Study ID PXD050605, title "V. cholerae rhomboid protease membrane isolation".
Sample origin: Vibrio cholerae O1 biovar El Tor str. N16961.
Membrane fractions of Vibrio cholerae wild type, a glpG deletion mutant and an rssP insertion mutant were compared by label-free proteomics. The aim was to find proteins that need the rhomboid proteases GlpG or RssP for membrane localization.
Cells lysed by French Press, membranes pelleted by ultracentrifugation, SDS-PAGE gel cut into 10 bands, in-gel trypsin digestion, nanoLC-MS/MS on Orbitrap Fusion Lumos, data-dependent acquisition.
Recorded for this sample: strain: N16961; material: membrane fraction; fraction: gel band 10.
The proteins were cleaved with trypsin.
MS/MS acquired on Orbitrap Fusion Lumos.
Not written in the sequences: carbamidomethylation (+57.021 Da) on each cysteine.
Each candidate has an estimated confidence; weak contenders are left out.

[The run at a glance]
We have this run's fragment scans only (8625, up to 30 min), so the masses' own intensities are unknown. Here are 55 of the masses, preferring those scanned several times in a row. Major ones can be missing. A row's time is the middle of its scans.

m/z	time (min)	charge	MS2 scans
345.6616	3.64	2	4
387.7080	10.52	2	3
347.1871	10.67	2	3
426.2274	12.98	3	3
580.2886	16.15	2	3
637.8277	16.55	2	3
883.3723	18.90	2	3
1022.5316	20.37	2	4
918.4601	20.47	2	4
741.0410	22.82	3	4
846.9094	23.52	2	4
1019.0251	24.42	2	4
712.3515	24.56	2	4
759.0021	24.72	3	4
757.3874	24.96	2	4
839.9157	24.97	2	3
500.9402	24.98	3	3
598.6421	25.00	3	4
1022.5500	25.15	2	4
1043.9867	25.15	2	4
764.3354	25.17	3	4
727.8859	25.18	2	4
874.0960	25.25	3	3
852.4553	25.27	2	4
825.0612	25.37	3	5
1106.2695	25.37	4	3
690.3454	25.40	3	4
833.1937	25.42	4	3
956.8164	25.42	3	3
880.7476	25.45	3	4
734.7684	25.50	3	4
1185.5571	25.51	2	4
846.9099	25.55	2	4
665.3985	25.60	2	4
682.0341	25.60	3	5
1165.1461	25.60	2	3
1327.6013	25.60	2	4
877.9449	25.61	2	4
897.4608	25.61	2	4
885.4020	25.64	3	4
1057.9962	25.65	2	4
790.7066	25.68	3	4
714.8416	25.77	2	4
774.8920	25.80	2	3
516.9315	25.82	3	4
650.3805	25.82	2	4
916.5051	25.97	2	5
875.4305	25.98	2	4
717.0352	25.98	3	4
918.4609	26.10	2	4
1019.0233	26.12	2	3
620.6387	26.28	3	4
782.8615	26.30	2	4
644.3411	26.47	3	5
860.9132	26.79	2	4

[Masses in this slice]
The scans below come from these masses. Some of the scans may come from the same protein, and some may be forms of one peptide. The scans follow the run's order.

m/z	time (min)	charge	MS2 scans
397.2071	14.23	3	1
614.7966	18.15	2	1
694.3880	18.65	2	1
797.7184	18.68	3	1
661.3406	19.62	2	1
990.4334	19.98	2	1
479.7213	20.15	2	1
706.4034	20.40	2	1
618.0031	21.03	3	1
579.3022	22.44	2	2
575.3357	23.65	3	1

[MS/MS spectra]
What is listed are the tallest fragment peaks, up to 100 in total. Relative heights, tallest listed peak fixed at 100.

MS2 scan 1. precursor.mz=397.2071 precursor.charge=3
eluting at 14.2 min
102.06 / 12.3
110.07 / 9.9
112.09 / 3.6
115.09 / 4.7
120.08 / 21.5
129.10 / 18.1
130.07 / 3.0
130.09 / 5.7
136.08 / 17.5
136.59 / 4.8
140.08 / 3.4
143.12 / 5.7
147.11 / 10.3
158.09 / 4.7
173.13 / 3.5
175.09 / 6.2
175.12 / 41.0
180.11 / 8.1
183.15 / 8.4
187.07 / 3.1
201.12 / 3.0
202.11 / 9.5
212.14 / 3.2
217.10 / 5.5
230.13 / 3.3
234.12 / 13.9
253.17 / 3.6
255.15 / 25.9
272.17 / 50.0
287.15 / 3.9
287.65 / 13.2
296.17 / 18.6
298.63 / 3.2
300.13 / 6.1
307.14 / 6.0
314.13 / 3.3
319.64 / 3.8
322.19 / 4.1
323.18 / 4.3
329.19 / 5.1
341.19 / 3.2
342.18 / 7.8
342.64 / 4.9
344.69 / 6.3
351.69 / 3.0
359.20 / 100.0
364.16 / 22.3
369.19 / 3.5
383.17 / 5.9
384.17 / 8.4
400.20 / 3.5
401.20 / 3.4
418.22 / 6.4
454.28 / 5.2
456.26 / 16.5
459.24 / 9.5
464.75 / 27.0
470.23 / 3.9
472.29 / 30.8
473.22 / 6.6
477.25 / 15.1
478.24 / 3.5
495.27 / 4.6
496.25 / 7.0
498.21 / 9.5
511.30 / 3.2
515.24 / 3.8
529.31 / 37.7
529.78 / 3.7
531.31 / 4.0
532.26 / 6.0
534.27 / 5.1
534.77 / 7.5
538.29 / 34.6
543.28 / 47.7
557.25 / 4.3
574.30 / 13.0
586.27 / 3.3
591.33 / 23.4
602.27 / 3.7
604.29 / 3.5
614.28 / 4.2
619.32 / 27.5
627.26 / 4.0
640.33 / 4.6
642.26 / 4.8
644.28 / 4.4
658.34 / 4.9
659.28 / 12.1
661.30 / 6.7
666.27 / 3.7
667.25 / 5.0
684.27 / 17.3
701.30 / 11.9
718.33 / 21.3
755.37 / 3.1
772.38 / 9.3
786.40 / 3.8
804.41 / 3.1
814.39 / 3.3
What each peak is:
175.12  y1
272.17  y2
136.59  y2++
359.20  y3
180.11  y3++
472.29  y4
529.31  y5
464.75  y8++
538.29  y9++
418.22  b3
532.26  b4
661.30  b5
718.33  b6
158.09  y1-NH3
255.15  y2-NH3
341.19  y3-H2O
342.18  y3-NH3
454.28  y4-H2O
511.30  y5-H2O
755.37  y7-NH3
401.20  b3-NH3
515.24  b4-NH3
644.28  b5-NH3
701.30  b6-NH3
814.39  b7-NH3
234.12  a2
173.13  internal LS-CO
187.07  internal EG
201.12  internal LS
400.20  internal RNE
102.06  imm. E
112.09  imm. R-NH3
120.08  imm. F
Candidate sequences:
  NFRNEGLSPR: almost certain
From: Lysine--tRNA ligase (lysS, Q9KU60)

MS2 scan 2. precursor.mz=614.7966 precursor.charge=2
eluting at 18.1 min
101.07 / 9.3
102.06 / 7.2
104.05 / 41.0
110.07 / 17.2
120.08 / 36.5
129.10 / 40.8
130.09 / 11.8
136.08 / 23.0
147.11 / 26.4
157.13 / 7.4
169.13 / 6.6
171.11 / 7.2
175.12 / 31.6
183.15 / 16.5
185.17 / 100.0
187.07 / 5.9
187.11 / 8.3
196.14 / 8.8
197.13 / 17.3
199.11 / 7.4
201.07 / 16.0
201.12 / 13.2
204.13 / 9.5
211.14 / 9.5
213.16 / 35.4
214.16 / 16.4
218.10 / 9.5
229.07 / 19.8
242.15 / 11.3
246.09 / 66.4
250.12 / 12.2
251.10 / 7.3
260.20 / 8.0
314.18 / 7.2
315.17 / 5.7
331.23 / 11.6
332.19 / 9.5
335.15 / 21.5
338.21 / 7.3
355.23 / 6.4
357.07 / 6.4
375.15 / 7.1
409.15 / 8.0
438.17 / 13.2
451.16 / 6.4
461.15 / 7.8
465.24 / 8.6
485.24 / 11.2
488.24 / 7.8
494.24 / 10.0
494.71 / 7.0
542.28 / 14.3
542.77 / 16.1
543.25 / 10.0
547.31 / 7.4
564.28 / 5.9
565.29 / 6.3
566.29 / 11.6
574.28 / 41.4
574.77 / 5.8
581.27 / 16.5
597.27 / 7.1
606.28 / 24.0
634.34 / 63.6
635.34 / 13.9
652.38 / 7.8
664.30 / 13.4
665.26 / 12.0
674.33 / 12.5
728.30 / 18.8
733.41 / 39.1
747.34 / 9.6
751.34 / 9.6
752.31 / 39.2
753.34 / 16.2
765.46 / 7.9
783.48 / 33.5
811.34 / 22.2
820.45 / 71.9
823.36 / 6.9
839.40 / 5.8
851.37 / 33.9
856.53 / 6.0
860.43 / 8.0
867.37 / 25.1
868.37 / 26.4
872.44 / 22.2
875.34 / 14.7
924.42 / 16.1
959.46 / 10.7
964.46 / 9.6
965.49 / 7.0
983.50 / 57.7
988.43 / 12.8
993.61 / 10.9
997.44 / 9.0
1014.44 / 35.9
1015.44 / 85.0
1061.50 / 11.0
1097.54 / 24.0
What each peak is:
147.11  y1
260.20  y2
331.23  y3
547.31  y5
634.34  y6
733.41  y7
820.45  y8
983.50  y9
1097.54  y10
246.09  b2
409.15  b3
129.10  y1-H2O
130.09  y1-NH3
965.49  y9-H2O
229.07  b2-NH3
665.26  b6-NH3
218.10  a2
375.15  internal STDA
104.05  imm. M
136.08  imm. Y
Candidate sequences:
  MNYSVSTDALK: almost certain
From: Oxidoreductase, short-chain dehydrogenase/reductase family (VC_1059, Q9KT46)
Probably mixed in: QLLM[+15.9949]M[+15.9949]SGFDR, charge 2, m/z 615.28; its peaks: y1 175.12, b2 242.15, b3 355.23, y4 494.24, y5 581.27, y6 728.30, y7 875.34, y8 988.43

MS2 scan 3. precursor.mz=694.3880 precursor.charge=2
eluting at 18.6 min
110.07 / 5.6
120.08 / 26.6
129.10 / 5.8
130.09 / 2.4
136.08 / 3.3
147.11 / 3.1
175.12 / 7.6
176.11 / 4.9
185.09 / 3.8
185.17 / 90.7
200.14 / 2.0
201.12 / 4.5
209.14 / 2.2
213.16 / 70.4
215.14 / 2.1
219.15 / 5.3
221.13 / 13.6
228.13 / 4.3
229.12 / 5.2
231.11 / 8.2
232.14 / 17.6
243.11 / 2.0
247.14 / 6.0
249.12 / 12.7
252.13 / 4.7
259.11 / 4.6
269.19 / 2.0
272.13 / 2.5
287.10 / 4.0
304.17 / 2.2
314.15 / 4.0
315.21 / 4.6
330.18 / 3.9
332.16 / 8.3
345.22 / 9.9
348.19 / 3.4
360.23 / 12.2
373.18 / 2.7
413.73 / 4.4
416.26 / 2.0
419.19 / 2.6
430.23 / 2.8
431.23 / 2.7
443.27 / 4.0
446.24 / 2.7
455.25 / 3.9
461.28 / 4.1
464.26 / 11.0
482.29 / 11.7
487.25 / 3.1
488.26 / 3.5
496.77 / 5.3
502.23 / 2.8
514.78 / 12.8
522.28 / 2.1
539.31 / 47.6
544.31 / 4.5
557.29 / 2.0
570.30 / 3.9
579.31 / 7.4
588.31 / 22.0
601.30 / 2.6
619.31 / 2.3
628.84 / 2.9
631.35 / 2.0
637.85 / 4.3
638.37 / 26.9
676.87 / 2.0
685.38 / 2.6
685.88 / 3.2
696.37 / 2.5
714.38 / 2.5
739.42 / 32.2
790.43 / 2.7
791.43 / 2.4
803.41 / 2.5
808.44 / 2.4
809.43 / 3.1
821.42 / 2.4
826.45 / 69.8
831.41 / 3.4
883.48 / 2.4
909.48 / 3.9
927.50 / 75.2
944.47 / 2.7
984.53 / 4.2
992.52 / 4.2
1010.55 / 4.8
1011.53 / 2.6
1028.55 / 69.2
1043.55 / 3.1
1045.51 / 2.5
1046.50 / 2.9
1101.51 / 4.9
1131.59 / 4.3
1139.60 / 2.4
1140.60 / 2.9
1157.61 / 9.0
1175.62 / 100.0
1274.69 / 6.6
What each peak is:
175.12  y1
232.14  y2
345.22  y3
482.29  y4
539.31  y5
638.37  y6
739.42  y7
826.45  y8
413.73  y8++
927.50  y9
464.26  y9++
1028.55  y10
514.78  y10++
1175.62  y11
588.31  y11++
1274.69  y12
637.85  y12++
213.16  b2
360.23  b3
461.28  b4
1043.55  b10
522.28  b10++
808.44  y8-H2O
809.43  y8-NH3
455.25  y9-H2O++
1010.55  y10-H2O
1011.53  y10-NH3
1157.61  y11-H2O
579.31  y11-H2O++
628.84  y12-H2O++
443.27  b4-H2O
544.31  b5-H2O
631.35  b6-H2O
185.17  a2
201.12  internal TV
219.15  internal VF-CO
221.13  internal FT-CO
231.11  internal FT-H2O
247.14  internal VF
249.12  internal FT
330.18  internal VFT-H2O
348.19  internal VFT
110.07  imm. H
120.08  imm. F
Candidate sequences:
  IVFTTSTVGHIGR: almost certain
From: Oxidoreductase, short-chain dehydrogenase/reductase family (VC_1059, Q9KT46)

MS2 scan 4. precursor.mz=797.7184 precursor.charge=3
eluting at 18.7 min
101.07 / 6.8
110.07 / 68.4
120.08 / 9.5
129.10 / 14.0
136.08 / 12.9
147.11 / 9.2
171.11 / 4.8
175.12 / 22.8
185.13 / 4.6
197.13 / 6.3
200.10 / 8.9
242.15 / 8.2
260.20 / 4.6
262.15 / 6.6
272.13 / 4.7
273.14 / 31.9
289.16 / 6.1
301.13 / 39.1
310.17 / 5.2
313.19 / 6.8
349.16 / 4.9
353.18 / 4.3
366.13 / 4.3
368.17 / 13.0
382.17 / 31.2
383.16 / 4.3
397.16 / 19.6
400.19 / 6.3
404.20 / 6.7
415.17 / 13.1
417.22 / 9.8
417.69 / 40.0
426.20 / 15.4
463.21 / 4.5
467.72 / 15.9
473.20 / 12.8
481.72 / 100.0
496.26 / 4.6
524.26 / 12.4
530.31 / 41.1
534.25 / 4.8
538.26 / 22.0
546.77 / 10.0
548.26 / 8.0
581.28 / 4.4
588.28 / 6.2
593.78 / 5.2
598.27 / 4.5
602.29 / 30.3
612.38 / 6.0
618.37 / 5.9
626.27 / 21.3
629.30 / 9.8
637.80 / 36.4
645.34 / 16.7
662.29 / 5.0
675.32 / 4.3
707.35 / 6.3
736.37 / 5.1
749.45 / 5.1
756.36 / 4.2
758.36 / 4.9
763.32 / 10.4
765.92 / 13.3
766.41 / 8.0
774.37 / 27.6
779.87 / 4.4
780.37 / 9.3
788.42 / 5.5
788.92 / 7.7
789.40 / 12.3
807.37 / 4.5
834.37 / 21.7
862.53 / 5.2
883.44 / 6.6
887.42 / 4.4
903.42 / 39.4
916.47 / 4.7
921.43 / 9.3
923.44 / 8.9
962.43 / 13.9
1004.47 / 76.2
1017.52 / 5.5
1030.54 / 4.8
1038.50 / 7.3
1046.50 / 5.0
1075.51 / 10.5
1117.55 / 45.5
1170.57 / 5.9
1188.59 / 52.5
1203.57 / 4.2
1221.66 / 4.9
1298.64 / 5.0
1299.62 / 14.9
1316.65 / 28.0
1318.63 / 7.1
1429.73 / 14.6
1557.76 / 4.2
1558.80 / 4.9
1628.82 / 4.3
What each peak is:
175.12  y1
289.16  y2
417.22  y3
530.31  y4
645.34  y5
774.37  y6
903.42  y7
1004.47  y8
1117.55  y9
1188.59  y10
1316.65  y11
1429.73  y12
1628.82  y14
883.44  y15++
301.13  b2
415.17  b3
626.27  b5
763.32  b6
382.17  b6++
834.37  b7
417.69  b7++
962.43  b8
481.72  b8++
1075.51  b9
538.26  b9++
1203.57  b10
602.29  b10++
637.80  b11++
272.13  y2-NH3
400.19  y3-NH3
756.36  y6-H2O
1170.57  y10-H2O
1298.64  y11-H2O
1299.62  y11-NH3
397.16  b3-H2O
473.20  b8-NH3++
593.78  b10-NH3++
273.14  a2
598.27  a5
185.13  internal AL
200.10  internal AQ
242.15  internal QI
313.19  internal AQI
349.16  internal PNH
463.21  internal NPNH
548.26  internal PNHAQ
101.07  imm. Q
110.07  imm. H
136.08  imm. Y
Candidate sequences:
  HYNPNHAQIQALTEEDIQNR: almost certain
From: Lysine--tRNA ligase (lysS, Q9KU60)

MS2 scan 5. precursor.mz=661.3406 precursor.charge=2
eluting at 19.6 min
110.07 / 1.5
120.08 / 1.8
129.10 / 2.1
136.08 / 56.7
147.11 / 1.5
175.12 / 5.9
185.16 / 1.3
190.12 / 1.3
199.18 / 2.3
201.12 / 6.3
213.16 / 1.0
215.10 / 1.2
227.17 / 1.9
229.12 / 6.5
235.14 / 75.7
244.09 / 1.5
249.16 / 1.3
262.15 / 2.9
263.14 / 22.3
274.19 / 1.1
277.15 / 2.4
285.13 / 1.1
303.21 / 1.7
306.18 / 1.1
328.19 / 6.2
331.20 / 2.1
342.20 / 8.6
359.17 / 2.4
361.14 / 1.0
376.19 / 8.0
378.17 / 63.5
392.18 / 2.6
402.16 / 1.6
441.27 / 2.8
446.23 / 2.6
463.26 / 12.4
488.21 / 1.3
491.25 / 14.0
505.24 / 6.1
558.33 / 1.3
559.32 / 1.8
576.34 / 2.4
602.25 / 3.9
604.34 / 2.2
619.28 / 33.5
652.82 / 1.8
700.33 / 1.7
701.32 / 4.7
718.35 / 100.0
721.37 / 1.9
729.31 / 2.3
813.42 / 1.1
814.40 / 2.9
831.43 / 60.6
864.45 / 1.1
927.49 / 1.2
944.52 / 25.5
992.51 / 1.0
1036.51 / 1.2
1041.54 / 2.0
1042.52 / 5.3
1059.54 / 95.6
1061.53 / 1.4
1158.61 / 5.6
What each peak is:
175.12  y1
262.15  y2
376.19  y3
505.24  y4
619.28  y5
718.35  y6
831.43  y7
944.52  y8
1059.54  y9
1158.61  y10
263.14  b2
378.17  b3
491.25  b4
604.34  b5
359.17  y3-NH3
488.21  y4-NH3
602.25  y5-NH3
700.33  y6-H2O
701.32  y6-NH3
813.42  y7-H2O
814.40  y7-NH3
927.49  y8-NH3
1041.54  y9-H2O
1042.52  b9-H2O
235.14  a2
463.26  a4
576.34  a5
185.16  internal IV-CO
199.18  internal LI-CO
201.12  internal DL-CO
213.16  internal IV
215.10  internal VD
227.17  internal LI
229.12  internal DL
244.09  internal NE
328.19  internal VDL
342.20  internal DLI
441.27  internal VDLI
136.08  imm. Y
Candidate sequences:
  YVDLIVNENSR: almost certain
From: Lysine--tRNA ligase (lysS, Q9KU60)

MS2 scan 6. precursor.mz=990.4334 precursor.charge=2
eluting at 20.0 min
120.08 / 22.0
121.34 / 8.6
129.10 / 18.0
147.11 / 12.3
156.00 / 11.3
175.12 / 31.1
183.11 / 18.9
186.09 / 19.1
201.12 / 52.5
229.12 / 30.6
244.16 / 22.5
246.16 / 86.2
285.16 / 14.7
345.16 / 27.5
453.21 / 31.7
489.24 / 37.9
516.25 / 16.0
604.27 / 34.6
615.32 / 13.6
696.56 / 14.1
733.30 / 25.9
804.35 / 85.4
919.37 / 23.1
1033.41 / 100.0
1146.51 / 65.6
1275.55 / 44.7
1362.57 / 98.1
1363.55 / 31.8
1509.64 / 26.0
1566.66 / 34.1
What each peak is:
175.12  y1
246.16  y2
489.24  y4
604.27  y5
733.30  y6
804.35  y7
919.37  y8
1033.41  y9
1146.51  y10
1275.55  y11
1362.57  y12
1509.64  y13
1566.66  y14
229.12  b2
453.21  b5-H2O
201.12  a2
186.09  internal AN
285.16  internal VAN
120.08  imm. F
Candidate sequences:
  EVANGFSELNDAEDQDAR: almost certain
From: Lysine--tRNA ligase (lysS, Q9KU60)

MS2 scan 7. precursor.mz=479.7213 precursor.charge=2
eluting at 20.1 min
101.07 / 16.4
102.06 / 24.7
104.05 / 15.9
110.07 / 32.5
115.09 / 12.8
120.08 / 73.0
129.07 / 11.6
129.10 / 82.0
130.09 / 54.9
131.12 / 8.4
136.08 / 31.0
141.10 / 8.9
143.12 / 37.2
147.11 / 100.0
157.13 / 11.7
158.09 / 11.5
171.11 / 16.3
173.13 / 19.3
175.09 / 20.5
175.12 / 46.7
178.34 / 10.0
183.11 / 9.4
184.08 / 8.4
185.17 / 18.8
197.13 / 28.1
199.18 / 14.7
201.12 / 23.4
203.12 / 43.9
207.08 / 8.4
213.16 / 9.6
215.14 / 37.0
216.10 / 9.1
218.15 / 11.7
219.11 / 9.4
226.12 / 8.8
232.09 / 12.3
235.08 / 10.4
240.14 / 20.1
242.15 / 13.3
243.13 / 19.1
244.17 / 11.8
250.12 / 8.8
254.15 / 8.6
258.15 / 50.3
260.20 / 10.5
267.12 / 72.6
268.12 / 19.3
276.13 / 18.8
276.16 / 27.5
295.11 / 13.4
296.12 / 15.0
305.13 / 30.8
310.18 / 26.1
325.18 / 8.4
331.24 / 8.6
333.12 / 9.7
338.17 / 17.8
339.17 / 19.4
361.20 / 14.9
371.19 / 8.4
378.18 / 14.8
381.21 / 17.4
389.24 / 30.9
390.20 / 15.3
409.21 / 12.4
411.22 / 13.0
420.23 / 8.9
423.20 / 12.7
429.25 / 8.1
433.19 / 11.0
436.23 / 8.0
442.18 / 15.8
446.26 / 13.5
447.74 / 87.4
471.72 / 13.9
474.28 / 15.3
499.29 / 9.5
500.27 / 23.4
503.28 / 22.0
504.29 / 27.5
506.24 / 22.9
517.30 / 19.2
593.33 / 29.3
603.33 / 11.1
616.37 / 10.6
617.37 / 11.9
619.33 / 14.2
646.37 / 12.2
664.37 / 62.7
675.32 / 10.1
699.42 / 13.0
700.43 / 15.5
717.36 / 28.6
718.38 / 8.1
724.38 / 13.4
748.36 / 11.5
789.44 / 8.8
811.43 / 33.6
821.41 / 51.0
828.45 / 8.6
What each peak is:
147.11  y1
260.20  y2
331.24  y3
446.26  y4
593.33  y5
724.38  y6
235.08  b2
129.10  y1-H2O
130.09  y1-NH3
207.08  a2
104.05  imm. M
120.08  imm. F
Candidate sequences:
  M[+15.9949]SMFDAIK: almost certain
From: Lysine--tRNA ligase (lysS, Q9KU60)
Probably mixed in: M[+15.9949]FFQIEK, charge 2, m/z 479.74; its peaks: y2 276.16, b2 295.11, y3 389.24, b3 442.18, y4 517.30, y5 664.37

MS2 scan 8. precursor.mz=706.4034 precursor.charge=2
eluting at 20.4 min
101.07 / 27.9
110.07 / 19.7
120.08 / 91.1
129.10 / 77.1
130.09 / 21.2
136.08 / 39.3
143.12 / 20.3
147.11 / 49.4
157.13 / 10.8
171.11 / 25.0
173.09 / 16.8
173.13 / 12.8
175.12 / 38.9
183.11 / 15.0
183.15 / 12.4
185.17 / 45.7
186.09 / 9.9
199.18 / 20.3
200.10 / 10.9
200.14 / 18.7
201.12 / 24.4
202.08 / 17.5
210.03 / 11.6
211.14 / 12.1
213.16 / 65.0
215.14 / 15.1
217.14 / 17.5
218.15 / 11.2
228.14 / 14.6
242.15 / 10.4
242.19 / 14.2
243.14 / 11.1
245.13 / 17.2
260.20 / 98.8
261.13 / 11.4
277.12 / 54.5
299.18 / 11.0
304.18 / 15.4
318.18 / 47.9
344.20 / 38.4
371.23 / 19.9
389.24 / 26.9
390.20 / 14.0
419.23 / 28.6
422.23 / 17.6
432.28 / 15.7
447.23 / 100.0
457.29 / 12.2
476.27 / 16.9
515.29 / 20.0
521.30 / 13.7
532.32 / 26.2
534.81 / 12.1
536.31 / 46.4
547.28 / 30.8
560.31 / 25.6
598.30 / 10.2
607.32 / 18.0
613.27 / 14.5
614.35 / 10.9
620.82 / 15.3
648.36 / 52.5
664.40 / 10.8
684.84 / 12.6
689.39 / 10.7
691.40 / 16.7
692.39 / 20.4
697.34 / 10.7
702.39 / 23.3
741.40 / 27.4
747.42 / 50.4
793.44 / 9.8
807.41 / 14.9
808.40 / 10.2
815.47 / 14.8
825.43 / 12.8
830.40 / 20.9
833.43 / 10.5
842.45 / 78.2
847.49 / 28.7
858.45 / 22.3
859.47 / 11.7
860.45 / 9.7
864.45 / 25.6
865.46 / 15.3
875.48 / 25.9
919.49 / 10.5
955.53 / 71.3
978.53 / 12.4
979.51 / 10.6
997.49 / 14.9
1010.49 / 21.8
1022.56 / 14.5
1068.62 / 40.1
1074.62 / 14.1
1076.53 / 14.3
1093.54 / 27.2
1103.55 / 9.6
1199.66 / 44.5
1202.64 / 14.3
What each peak is:
175.12  y1
741.40  y6
842.45  y7
955.53  y8
1068.62  y9
534.81  y9++
1199.66  y10
213.16  b2
344.20  b3
457.29  b4
185.17  a2
110.07  imm. H
Candidate sequences:
  LVMLLTNTHTIR: highly likely
From: Lysine--tRNA ligase (lysS, Q9KU60)
Probably mixed in: KKDELPSVM[+15.9949]GGLGVAVVSTSK, charge 3, m/z 706.72; its peaks: y1 147.11, y5 521.30, b5 614.35, y7 691.40, y9 847.49, y12 1074.62

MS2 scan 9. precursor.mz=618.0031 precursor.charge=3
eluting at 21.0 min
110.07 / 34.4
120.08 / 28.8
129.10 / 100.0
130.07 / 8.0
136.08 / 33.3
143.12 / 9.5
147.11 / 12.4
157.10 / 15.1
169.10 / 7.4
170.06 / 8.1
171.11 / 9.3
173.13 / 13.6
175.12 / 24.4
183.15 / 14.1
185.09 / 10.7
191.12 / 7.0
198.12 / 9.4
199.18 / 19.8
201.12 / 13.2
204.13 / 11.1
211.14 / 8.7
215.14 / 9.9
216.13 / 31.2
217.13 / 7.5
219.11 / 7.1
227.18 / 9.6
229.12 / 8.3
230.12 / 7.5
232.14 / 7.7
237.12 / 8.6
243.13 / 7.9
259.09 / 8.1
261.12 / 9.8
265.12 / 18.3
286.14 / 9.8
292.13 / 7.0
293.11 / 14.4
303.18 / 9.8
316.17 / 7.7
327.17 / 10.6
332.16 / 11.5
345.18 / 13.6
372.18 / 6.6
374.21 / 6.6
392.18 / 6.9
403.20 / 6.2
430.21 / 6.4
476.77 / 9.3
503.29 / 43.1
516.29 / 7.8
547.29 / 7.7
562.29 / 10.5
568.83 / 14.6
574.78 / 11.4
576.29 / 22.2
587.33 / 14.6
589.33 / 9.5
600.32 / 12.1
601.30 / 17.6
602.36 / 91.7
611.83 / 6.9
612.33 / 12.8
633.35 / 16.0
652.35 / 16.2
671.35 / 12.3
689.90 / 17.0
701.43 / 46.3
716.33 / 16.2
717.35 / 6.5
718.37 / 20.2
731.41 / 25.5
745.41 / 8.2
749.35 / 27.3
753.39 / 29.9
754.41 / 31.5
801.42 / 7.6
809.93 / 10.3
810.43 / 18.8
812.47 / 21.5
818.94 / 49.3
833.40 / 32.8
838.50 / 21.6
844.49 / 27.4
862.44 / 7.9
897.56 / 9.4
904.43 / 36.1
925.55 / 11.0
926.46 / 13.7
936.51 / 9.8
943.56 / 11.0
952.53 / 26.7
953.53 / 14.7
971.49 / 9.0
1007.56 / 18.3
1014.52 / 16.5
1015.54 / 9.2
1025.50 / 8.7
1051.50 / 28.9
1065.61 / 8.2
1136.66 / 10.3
What each peak is:
175.12  y1
232.14  y2
303.18  y3
503.29  y5
602.36  y6
701.43  y7
838.50  y8
952.53  y9
476.77  y9++
1065.61  y10
1136.66  y11
568.83  y11++
633.35  y12++
689.90  y13++
754.41  y14++
818.94  y15++
216.13  b2
345.18  b3
1014.52  b9
576.29  b10++
745.41  y14-H2O++
809.93  y15-H2O++
810.43  y15-NH3++
198.12  b2-H2O
327.17  b3-H2O
612.33  prec-NH3+++
372.18  internal EEL
110.07  imm. H
Candidate sequences:
  SKEELEALNHVVSIAGR: almost certain
From: Lysine--tRNA ligase (lysS, Q9KU60)

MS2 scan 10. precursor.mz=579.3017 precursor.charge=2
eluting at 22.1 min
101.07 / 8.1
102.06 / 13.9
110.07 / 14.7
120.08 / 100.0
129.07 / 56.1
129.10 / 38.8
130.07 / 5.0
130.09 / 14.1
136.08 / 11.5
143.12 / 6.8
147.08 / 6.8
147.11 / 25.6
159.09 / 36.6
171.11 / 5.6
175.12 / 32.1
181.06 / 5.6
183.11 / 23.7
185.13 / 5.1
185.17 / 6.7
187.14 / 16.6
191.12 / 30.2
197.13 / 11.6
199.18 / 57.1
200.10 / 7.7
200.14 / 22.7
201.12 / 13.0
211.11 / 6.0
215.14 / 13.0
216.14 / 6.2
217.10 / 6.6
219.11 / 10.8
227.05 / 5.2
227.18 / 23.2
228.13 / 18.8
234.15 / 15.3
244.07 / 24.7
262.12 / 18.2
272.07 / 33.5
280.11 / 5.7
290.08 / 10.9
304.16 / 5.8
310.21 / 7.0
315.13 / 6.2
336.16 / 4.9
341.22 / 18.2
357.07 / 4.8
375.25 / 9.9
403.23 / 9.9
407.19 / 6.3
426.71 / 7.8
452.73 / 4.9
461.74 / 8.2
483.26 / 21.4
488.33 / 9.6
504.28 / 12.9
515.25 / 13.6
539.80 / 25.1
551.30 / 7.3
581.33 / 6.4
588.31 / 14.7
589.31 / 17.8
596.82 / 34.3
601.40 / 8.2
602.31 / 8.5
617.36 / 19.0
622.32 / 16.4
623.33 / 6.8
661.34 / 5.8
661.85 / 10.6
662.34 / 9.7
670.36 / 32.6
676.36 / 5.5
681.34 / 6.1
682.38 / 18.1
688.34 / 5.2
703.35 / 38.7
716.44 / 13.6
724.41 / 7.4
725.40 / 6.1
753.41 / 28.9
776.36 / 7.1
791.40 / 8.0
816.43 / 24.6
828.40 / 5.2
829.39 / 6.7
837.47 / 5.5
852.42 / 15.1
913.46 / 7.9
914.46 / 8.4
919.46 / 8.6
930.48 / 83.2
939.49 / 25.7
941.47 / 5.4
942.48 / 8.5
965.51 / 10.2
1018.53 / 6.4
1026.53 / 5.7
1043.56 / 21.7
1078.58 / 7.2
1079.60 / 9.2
What each peak is:
147.11  y1
234.15  y2
581.33  y5
682.38  y6
753.41  y7
939.49  y8
219.11  b2
129.10  y1-H2O
130.09  y1-NH3
216.14  y2-H2O
461.74  y8-NH3++
191.12  a2
336.16  internal ATY
407.19  internal ATYA
120.08  imm. F
136.08  imm. Y
159.09  imm. W
Candidate sequences:
  AFWATYAISK: almost certain
From: Oxidoreductase, short-chain dehydrogenase/reductase family (VC_1059, Q9KT46)

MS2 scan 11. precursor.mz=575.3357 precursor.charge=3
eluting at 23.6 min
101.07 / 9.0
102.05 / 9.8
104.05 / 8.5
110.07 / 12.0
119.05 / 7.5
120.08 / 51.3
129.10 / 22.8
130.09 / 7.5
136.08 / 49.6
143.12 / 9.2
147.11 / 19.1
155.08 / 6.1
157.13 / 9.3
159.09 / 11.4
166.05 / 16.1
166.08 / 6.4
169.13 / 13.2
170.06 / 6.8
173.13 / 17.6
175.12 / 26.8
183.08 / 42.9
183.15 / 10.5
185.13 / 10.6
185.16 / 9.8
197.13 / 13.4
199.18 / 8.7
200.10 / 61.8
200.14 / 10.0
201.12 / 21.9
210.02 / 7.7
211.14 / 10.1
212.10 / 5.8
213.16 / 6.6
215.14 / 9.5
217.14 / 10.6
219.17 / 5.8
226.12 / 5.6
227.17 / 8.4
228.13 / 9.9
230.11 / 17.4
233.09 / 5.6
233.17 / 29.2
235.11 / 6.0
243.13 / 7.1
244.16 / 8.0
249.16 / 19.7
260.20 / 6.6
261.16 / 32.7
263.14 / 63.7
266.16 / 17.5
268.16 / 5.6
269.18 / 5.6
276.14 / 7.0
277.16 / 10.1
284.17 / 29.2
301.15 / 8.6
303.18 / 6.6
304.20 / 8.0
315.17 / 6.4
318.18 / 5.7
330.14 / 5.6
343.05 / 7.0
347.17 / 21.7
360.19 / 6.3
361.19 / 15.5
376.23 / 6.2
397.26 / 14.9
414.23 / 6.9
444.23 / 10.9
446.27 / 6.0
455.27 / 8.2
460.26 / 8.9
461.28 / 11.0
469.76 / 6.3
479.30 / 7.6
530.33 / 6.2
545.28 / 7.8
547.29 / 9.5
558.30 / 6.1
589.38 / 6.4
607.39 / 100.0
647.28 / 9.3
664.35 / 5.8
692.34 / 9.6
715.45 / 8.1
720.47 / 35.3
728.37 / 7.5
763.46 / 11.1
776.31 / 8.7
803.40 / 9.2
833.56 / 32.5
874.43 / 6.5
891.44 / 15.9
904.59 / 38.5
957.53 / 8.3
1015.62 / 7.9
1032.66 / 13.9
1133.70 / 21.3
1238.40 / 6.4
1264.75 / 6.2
What each peak is:
147.11  y1
284.17  y2
397.26  y3
607.39  y5
304.20  y5++
720.47  y6
833.56  y7
904.59  y8
1032.66  y9
1133.70  y10
1264.75  y11
200.10  b2
347.17  b3
460.26  b4
692.34  b6
891.44  b8
129.10  y1-H2O
130.09  y1-NH3
266.16  y2-H2O
1015.62  y9-NH3
183.08  b2-NH3
330.14  b3-NH3
301.15  internal TQA
414.23  internal TQAL
461.28  internal PLLH
101.07  imm. Q
104.05  imm. M
110.07  imm. H
120.08  imm. F
Candidate sequences:
  AQFLMTQALLPLLHK: almost certain
From: Oxidoreductase, short-chain dehydrogenase/reductase family (VC_1059, Q9KT46)

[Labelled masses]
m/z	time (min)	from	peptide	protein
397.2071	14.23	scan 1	NFRNEGLSPR	lysS
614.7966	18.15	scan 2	MNYSVSTDALK	Oxidoreductase, short-chain dehydrogenase/reductase family (Q9KT46)
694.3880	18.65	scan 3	IVFTTSTVGHIGR	Oxidoreductase, short-chain dehydrogenase/reductase family (Q9KT46)
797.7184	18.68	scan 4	HYNPNHAQIQALTEEDIQNR	lysS
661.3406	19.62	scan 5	YVDLIVNENSR	lysS
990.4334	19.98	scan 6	EVANGFSELNDAEDQDAR	lysS
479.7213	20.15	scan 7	M[+15.9949]SMFDAIK	lysS
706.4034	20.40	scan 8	LVMLLTNTHTIR	lysS
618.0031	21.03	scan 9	SKEELEALNHVVSIAGR	lysS
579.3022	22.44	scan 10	AFWATYAISK	Oxidoreductase, short-chain dehydrogenase/reductase family (Q9KT46)
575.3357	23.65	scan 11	AQFLMTQALLPLLHK	Oxidoreductase, short-chain dehydrogenase/reductase family (Q9KT46)

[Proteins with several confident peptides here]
- Scans 1, 4, 5, 6, 7, 8 and 9: 7 peptides of Lysine--tRNA ligase (lysS, Q9KU60). These scans cover residues 62-78, 170-180, 260-269, 326-353, 427-444 and 487-498 of its 510 residues.
- Scans 2, 3, 10 and 11: 4 peptides of Oxidoreductase, short-chain dehydrogenase/reductase family (VC_1059, Q9KT46). These scans cover residues 1-11, 127-141 and 147-169 of its 247 residues.